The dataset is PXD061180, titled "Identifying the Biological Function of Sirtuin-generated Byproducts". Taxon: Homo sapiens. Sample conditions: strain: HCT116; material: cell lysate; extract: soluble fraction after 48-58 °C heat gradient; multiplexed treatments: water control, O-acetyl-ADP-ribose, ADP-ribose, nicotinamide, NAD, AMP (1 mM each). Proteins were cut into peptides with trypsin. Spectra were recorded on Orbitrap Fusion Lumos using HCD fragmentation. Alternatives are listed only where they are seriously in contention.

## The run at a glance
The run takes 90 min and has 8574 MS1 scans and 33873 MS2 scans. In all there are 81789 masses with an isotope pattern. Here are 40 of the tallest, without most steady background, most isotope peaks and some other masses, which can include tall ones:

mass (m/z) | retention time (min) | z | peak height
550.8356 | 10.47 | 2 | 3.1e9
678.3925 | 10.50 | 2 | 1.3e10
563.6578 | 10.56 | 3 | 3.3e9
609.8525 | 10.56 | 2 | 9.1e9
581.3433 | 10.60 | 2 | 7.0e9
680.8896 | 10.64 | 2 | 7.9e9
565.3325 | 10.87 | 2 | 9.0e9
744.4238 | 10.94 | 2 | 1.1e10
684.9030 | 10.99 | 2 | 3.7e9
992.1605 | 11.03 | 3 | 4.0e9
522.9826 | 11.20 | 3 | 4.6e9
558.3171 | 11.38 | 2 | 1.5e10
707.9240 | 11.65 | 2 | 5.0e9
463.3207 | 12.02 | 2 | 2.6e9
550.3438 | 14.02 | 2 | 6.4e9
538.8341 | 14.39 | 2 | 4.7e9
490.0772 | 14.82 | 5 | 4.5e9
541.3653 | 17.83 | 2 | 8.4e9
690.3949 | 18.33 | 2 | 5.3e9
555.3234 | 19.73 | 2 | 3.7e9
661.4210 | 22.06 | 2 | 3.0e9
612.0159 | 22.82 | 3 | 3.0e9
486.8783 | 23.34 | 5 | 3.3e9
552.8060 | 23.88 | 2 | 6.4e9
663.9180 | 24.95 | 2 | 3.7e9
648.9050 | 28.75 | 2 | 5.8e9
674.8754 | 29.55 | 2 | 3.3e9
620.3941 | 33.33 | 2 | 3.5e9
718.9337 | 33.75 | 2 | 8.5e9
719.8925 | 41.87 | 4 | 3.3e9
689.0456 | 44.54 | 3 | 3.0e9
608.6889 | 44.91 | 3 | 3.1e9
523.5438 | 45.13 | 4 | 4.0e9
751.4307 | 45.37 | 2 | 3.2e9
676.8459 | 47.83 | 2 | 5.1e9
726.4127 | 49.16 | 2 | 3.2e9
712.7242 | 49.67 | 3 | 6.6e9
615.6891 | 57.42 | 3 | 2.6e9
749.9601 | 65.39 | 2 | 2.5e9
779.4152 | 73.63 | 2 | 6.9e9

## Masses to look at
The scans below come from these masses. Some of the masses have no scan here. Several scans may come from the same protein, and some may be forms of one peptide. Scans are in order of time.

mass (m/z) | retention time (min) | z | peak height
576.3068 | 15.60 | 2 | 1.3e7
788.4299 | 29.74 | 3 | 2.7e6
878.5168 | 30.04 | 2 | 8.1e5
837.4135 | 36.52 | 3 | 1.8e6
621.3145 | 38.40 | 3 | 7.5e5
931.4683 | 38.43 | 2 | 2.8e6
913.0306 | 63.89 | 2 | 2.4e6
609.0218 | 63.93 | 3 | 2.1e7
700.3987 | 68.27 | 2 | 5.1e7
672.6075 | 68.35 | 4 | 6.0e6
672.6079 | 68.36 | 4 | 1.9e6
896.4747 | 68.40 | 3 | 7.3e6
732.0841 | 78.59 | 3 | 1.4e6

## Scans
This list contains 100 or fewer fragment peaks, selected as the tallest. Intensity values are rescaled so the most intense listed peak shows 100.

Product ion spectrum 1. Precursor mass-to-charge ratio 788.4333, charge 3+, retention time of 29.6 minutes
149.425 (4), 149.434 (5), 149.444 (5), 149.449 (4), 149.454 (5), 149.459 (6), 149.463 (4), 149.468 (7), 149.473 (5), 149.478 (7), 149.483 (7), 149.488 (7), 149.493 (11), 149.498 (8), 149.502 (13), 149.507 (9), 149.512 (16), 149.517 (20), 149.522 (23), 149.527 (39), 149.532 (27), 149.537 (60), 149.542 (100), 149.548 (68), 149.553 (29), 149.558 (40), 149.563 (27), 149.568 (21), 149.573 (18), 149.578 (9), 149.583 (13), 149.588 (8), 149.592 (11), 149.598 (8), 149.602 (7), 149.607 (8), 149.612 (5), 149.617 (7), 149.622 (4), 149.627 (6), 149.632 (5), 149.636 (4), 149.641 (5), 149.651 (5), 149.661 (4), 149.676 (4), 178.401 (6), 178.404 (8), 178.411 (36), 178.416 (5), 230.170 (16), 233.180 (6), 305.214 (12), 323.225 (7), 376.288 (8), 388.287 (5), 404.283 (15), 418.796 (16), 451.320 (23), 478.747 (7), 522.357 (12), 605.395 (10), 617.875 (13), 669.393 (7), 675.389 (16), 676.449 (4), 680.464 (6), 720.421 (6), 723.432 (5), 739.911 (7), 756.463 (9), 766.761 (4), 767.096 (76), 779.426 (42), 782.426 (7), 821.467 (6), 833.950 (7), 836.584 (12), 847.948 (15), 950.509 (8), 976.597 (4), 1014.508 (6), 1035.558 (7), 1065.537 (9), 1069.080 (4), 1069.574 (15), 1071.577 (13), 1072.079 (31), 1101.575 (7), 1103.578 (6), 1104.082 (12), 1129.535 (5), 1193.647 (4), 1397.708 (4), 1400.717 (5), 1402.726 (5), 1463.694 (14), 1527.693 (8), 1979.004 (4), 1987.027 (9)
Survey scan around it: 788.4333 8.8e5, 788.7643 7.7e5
Peak identities:
451.32  y1
522.36  y2
669.39  y3
1014.51  y6
1129.54  y7
1527.69  y10
404.28  b1
836.58  b2
418.80  b2++
617.88  b5++
675.39  b6++
739.91  b7++
847.95  b9++
605.40  y3-CH4SO
720.42  y4-CH4SO
821.47  y5-CH4SO
950.51  y6-CH4SO
1065.54  y7-CH4SO
1463.69  y10-CH4SO
376.29  a1
767.10  p-CH4SO+++
782.43  p-H2O+++
305.21  whole tag
Proposed peptides:
1. [+304.2071]-VK[+304.2071]PWDDETDM[+15.9949]AK[+304.2071], 70%
From: Elongation factor 1-beta (EEF1B2, P24534), if the peptide is right

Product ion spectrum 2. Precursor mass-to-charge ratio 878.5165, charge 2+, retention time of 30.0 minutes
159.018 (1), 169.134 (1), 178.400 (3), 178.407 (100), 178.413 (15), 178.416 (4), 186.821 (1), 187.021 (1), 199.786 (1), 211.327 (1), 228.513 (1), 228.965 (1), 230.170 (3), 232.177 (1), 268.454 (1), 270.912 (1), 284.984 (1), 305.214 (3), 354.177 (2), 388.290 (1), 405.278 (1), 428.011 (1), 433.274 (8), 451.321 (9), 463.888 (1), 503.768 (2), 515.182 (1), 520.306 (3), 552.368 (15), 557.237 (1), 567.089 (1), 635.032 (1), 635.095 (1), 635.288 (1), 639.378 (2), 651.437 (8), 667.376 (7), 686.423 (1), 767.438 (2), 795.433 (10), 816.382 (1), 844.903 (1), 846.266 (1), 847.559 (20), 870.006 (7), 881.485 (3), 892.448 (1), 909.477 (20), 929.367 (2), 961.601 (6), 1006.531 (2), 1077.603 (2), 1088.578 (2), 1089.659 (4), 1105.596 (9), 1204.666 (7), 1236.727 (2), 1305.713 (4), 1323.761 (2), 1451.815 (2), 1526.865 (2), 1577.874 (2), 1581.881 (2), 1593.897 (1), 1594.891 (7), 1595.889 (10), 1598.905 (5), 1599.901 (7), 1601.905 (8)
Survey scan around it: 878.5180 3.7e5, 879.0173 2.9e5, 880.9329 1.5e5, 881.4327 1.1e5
Peak identities:
451.32  y1
552.37  y2
651.44  y3
847.56  y5
961.60  y6
1089.66  y7
1236.73  y8
1323.76  y9
433.27  b1
520.31  b2
667.38  b3
795.43  b4
909.48  b5
1006.53  b6
1105.60  b7
1204.67  b8
1305.71  b9
892.45  b5-NH3
1088.58  b7-NH3
405.28  a1
639.38  a3
767.44  a4
881.49  a5
1077.60  a7
870.01  p-NH3++
305.21  whole tag
Proposed peptides:
1. [+304.2071]-QSFQNPVVTK[+304.2071], 99%
From: E3 ubiquitin-protein ligase RNF113A (RNF113A, O15541)

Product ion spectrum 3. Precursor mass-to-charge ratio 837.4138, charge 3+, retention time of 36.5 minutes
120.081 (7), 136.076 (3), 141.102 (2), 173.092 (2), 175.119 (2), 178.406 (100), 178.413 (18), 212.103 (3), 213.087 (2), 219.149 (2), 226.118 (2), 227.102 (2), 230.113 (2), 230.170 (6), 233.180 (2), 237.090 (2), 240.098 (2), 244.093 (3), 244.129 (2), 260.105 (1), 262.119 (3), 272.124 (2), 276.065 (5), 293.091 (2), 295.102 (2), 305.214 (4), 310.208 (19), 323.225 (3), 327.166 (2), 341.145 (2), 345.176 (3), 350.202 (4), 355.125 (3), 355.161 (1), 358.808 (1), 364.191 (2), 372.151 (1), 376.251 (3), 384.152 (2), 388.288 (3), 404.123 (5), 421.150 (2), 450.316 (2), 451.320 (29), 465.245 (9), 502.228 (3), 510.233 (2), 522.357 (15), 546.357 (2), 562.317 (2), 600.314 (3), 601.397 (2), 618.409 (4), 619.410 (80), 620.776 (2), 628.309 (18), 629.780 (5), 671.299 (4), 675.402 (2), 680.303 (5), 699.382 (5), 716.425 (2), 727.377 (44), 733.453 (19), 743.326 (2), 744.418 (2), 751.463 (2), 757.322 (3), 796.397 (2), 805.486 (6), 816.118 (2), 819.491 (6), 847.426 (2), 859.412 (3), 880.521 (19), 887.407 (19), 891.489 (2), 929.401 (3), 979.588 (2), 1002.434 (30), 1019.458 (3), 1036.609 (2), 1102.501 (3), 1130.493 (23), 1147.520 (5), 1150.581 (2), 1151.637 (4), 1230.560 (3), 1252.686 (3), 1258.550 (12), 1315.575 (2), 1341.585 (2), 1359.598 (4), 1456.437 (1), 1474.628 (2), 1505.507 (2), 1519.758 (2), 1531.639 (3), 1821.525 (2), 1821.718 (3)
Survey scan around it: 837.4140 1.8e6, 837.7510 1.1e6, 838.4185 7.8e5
Peak identities:
451.32  y1
522.36  y2
619.41  y3
310.21  y3++
733.45  y4
880.52  y5
979.59  y6
1036.61  y7
1151.64  y8
1252.69  y9
465.25  b1
628.31  b2
727.38  b3
887.41  b4
1002.43  b5
1130.49  b6
1258.55  b7
1359.60  b8
1474.63  b9
1531.64  b10
601.40  y3-H2O
716.43  y4-NH3
1341.59  b8-H2O
600.31  a2
699.38  a3
859.41  a4
1102.50  a6
1230.56  a7
212.10  int NP
230.11  int QT
244.09  int DQ
260.11  int VC[+57.0215]
262.12  int FN
272.12  int N[+0.9840]GV
276.07  int C[+57.0215]D
372.15  int DQQ
404.12  int C[+57.0215]DQ
120.08  imm(F)
136.08  imm(Y)
305.21  whole tag
Proposed peptides:
1. [+304.2071]-C[+57.0215]YVC[+57.0215]DQQTN[+0.9840]GVFNPAK[+304.2071], 99%
From: E3 ubiquitin-protein ligase RNF113A (RNF113A, O15541)

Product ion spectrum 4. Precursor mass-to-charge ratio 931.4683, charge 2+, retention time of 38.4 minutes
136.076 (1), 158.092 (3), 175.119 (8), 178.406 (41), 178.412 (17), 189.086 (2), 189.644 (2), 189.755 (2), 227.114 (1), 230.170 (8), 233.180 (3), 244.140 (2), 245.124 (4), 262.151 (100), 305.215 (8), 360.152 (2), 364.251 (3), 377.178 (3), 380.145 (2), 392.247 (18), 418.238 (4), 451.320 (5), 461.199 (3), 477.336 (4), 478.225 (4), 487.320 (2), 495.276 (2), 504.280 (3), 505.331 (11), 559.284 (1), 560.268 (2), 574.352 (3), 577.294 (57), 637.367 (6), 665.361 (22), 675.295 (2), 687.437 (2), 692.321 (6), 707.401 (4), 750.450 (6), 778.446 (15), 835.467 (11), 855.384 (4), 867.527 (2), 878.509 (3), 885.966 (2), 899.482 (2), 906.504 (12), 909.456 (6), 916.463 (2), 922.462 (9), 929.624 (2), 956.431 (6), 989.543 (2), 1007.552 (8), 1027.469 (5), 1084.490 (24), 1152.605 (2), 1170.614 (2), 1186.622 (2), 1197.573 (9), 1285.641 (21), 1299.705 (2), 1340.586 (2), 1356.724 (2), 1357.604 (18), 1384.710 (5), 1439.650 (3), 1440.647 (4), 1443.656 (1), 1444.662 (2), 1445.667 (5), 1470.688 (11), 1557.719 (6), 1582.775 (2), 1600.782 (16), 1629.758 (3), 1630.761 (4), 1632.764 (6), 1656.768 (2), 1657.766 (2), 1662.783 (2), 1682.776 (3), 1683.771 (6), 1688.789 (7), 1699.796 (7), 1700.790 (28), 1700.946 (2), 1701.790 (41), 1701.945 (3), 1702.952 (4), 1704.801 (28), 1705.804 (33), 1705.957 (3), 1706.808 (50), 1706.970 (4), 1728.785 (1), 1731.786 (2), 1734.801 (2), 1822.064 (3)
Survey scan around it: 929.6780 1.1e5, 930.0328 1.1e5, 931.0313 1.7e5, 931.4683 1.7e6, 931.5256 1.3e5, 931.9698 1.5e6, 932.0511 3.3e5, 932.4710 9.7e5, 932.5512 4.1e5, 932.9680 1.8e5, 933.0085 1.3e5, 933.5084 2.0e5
Peak identities:
175.12  y1
262.15  y2
377.18  y3
478.23  y4
577.29  y5
692.32  y6
855.38  y7
956.43  y8
1027.47  y9
1084.49  y10
1197.57  y11
1357.60  y12
1470.69  y13
392.25  b1
505.33  b2
665.36  b3
778.45  b4
835.47  b5
906.50  b6
1007.55  b7
1170.61  b8
1285.64  b9
1384.71  b10
1600.78  b12
158.09  y1-NH3
244.14  y2-H2O
245.12  y2-NH3
360.15  y3-NH3
461.20  y4-NH3
559.28  y5-H2O
560.27  y5-NH3
675.30  y6-NH3
1340.59  y12-NH3
487.32  b2-H2O
989.54  b7-H2O
1152.61  b8-H2O
1582.78  b12-H2O
364.25  a1
477.34  a2
637.37  a3
750.45  a4
878.51  a6
922.46  p-H2O++
380.15  int TYD
136.08  imm(Y)
305.22  whole tag
Proposed peptides:
1. [+304.2071]-SLC[+57.0215]IGATYDVTDSR, 99%
From: Pescadillo homolog (PES1, O00541)

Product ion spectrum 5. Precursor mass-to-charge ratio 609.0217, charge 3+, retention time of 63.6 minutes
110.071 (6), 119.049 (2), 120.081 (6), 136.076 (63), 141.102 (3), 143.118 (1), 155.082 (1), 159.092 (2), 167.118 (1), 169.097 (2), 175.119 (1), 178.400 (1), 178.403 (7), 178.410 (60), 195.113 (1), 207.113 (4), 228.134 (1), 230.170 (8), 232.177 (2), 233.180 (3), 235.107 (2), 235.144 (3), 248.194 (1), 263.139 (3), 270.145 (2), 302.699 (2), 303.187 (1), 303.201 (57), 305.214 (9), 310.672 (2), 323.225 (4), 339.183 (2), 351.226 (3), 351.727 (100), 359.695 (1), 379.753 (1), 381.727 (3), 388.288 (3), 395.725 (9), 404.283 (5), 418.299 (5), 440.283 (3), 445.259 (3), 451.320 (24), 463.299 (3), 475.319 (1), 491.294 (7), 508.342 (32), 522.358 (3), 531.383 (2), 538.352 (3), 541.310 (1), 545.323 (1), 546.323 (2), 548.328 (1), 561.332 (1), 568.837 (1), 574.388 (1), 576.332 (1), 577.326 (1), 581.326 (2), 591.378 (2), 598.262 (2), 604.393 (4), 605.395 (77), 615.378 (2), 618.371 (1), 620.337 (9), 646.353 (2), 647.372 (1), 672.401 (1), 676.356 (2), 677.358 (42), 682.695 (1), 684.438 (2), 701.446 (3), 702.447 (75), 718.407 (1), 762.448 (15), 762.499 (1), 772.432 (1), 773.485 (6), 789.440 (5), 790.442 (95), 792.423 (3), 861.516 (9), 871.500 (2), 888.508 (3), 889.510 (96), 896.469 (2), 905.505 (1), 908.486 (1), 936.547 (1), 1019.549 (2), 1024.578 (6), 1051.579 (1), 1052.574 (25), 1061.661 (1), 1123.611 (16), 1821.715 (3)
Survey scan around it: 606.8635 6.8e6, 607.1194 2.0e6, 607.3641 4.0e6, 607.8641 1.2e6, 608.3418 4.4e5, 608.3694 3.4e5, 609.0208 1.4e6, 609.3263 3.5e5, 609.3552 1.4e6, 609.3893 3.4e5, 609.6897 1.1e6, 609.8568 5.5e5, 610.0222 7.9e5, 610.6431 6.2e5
Peak identities:
451.32  y1
508.34  y2
605.40  y3
303.20  y3++
702.45  y4
351.73  y4++
773.49  y5
936.55  y6
491.29  b1
620.34  b2
677.36  b3
790.44  b4
889.51  b5
1052.57  b6
1123.61  b7
684.44  y4-H2O
772.43  b4-H2O
871.50  b5-H2O
463.30  a1
762.45  a4
861.52  a5
1024.58  a6
141.10  int AP-CO
155.08  int PG
167.12  int PP-CO
169.10  int AP
195.11  int PP
207.11  int YA-CO
235.11  int YA
235.14  int VY-CO
263.14  int VY
136.08  imm(Y)
159.09  imm(W)
305.21  whole tag
Proposed peptides:
1. [+304.2071]-WEGLVYAPPGK[+304.2071], 99%
From: Thyroid hormone receptor-associated protein 3 (THRAP3, Q9Y2W1)

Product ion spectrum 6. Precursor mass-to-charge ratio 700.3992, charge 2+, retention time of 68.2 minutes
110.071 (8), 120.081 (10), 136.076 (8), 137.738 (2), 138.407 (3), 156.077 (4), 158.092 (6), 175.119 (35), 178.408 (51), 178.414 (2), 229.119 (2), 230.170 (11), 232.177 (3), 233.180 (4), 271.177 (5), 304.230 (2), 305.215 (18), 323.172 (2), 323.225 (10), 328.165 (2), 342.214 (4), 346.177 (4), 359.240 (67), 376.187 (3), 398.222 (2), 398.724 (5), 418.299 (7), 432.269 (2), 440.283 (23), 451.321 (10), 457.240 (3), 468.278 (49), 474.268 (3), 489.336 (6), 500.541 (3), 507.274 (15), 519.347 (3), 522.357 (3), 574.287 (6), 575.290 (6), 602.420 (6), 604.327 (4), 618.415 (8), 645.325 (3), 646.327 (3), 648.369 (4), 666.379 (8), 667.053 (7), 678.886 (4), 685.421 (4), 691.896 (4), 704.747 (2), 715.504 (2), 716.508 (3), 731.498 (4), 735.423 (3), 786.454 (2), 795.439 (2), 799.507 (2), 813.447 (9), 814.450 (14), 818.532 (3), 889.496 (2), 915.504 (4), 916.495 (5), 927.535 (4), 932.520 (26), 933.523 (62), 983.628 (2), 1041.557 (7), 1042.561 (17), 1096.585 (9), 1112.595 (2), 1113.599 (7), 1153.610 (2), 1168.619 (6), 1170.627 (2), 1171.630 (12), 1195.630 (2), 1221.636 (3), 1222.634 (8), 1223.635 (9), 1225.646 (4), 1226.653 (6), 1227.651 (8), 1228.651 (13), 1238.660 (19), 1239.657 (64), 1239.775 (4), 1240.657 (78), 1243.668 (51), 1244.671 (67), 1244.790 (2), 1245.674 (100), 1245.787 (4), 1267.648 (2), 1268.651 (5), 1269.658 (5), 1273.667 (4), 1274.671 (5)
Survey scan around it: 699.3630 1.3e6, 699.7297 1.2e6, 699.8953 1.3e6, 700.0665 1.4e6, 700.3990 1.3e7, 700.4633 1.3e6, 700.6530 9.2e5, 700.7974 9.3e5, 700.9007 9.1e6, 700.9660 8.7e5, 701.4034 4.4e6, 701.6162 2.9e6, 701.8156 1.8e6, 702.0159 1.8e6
Peak identities:
175.12  y1
359.24  y3
474.27  y4
932.52  y8
468.28  b1
666.38  b3
813.45  b4
1041.56  b6
1112.60  b7
158.09  y1-NH3
271.18  y2-NH3
342.21  y3-NH3
457.24  y4-NH3
648.37  b3-H2O
795.44  b4-H2O
440.28  a1
328.17  int PTF-H2O
346.18  int PTF
376.19  int FID
574.29  int PTFID
645.33  int PTFIDA
120.08  imm(F)
136.08  imm(Y)
305.22  whole tag
Proposed peptides:
1. [+304.2071]-YPTFIDALR, 99%
From: Pescadillo homolog (PES1, O00541)

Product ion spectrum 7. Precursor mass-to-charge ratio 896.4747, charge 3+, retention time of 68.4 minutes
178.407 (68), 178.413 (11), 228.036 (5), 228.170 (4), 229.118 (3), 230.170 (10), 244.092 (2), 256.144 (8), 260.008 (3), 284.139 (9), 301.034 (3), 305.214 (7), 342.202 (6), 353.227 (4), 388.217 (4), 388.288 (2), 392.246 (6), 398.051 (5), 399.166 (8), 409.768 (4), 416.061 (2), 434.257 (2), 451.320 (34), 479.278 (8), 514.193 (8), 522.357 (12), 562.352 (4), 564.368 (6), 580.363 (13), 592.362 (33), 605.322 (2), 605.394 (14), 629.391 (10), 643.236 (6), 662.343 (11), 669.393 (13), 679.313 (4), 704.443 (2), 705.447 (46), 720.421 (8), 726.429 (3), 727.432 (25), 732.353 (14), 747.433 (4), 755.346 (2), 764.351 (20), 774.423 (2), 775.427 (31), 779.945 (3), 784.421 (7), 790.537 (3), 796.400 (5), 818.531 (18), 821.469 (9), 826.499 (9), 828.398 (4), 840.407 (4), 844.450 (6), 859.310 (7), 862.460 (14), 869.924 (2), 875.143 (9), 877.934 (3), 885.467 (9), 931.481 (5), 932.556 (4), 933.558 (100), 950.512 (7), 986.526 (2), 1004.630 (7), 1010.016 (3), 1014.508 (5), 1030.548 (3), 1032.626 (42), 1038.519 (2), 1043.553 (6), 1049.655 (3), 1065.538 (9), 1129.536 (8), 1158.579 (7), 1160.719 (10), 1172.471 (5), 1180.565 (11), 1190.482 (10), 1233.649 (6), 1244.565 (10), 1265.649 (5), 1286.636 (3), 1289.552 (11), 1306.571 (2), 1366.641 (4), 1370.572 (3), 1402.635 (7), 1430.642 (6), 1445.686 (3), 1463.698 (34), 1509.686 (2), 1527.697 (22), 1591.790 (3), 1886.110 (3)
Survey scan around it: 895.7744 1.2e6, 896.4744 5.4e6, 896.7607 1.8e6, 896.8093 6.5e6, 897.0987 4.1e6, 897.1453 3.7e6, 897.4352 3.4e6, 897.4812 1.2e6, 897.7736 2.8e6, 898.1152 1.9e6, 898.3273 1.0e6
Peak identities:
451.32  y1
522.36  y2
669.39  y3
784.42  y4
885.47  y5
1014.51  y6
1129.54  y7
1244.57  y8
1430.64  y9
1527.70  y10
764.35  y10++
1160.72  b8
629.39  b9++
779.95  b11++
1010.02  b15++
605.39  y3-CH4SO
720.42  y4-CH4SO
821.47  y5-CH4SO
950.51  y6-CH4SO
1065.54  y7-CH4SO
1180.57  y8-CH4SO
1366.64  y9-CH4SO
1463.70  y10-CH4SO
1509.69  y10-H2O
732.35  y10-CH4SO++
755.35  y10-H2O++
875.14  p-CH4SO+++
305.21  whole tag
Proposed peptides:
1. SSILLDVK[+304.2071]PWDDETDM[+15.9949]AK[+304.2071], 99%
From: Elongation factor 1-beta (EEF1B2, P24534)

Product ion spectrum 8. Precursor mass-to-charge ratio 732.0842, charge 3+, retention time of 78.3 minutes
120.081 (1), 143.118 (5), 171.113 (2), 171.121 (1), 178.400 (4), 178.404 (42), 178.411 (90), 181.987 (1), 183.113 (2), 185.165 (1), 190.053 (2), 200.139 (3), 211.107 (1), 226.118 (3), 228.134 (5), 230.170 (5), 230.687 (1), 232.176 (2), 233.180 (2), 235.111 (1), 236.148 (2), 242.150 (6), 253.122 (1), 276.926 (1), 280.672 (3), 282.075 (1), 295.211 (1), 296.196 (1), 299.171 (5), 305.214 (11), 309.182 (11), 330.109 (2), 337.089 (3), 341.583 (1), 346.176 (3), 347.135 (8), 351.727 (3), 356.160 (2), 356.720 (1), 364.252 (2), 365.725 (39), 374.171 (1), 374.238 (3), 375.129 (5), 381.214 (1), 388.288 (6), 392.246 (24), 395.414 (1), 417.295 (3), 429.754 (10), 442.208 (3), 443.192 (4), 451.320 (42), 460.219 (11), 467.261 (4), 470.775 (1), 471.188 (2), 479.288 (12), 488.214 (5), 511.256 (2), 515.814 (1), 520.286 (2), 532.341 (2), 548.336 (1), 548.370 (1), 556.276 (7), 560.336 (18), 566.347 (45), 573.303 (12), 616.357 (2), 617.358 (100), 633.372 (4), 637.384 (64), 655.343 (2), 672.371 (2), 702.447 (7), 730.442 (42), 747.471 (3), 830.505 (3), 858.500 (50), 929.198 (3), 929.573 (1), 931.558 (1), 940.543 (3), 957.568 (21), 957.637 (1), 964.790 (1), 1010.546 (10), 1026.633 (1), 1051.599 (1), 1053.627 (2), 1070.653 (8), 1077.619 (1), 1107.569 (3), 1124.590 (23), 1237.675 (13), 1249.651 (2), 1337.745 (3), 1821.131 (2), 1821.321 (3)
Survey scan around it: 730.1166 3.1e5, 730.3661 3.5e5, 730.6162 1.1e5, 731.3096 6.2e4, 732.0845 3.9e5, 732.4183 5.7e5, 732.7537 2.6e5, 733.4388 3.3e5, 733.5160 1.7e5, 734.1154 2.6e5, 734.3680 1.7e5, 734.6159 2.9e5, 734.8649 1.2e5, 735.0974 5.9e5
Peak identities:
451.32  y1
566.35  y2
637.38  y3
1010.55  y6
1124.59  y7
1237.68  y8
392.25  b1
560.34  b3
617.36  b4
730.44  b5
858.50  b6
957.57  b7
1070.65  b8
548.34  y2-H2O
1107.57  y7-NH3
940.54  b7-NH3
1053.63  b8-NH3
364.25  a1
532.34  a3
702.45  a5
830.51  a6
929.57  a7
143.12  int GL-CO
171.11  int GL
200.14  int QV-CO
226.12  int PAG
228.13  int QV
242.15  int LQ
299.17  int GLQ
374.17  int D[-18.0106]YL
375.13  int ND[-18.0106]Y
467.26  int PAGLQ
488.21  int LND[-18.0106]Y
305.21  whole tag
Proposed peptides:
1. [+304.2071]-SPAGLQVLND[-18.0106]YLADK[+304.2071], 85%
From: Elongation factor 1-beta (EEF1B2, P24534)

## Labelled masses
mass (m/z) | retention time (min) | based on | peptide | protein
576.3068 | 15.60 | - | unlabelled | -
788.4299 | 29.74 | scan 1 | [+304.2071]-VK[+304.2071]PWDDETDM[+15.9949]AK[+304.2071] (uncertain) | EEF1B2, if the peptide is right
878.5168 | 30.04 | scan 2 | [+304.2071]-QSFQNPVVTK[+304.2071] | RNF113A
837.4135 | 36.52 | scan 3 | [+304.2071]-C[+57.0215]YVC[+57.0215]DQQTN[+0.9840]GVFNPAK[+304.2071] | RNF113A
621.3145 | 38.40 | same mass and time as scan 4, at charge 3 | [+304.2071]-SLC[+57.0215]IGATYDVTDSR | PES1
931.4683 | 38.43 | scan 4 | [+304.2071]-SLC[+57.0215]IGATYDVTDSR | PES1
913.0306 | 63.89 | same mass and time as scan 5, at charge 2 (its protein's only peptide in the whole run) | [+304.2071]-WEGLVYAPPGK[+304.2071] | THRAP3 (rests on one peptide)
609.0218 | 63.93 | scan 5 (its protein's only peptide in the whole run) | [+304.2071]-WEGLVYAPPGK[+304.2071] | THRAP3 (rests on one peptide)
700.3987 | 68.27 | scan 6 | [+304.2071]-YPTFIDALR | PES1
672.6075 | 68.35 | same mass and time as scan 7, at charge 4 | SSILLDVK[+304.2071]PWDDETDM[+15.9949]AK[+304.2071] | EEF1B2
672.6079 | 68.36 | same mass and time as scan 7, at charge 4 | SSILLDVK[+304.2071]PWDDETDM[+15.9949]AK[+304.2071] | EEF1B2
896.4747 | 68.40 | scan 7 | SSILLDVK[+304.2071]PWDDETDM[+15.9949]AK[+304.2071] | EEF1B2
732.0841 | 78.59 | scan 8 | [+304.2071]-SPAGLQVLND[-18.0106]YLADK[+304.2071] | EEF1B2

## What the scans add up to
- Scans 2 and 3: 2 peptides of E3 ubiquitin-protein ligase RNF113A (RNF113A, O15541). These scans cover residues 267-276 and 296-311 of its 343 residues.
- Scans 4 and 6: 2 peptides of Pescadillo homolog (PES1, O00541). These scans cover residues 124-132 and 359-372 of its 588 residues.
- Scans 7 and 8: 2 peptides of Elongation factor 1-beta (EEF1B2, P24534). These scans cover residues 8-22 and 140-157 of its 225 residues. Scan 1 may belong here too.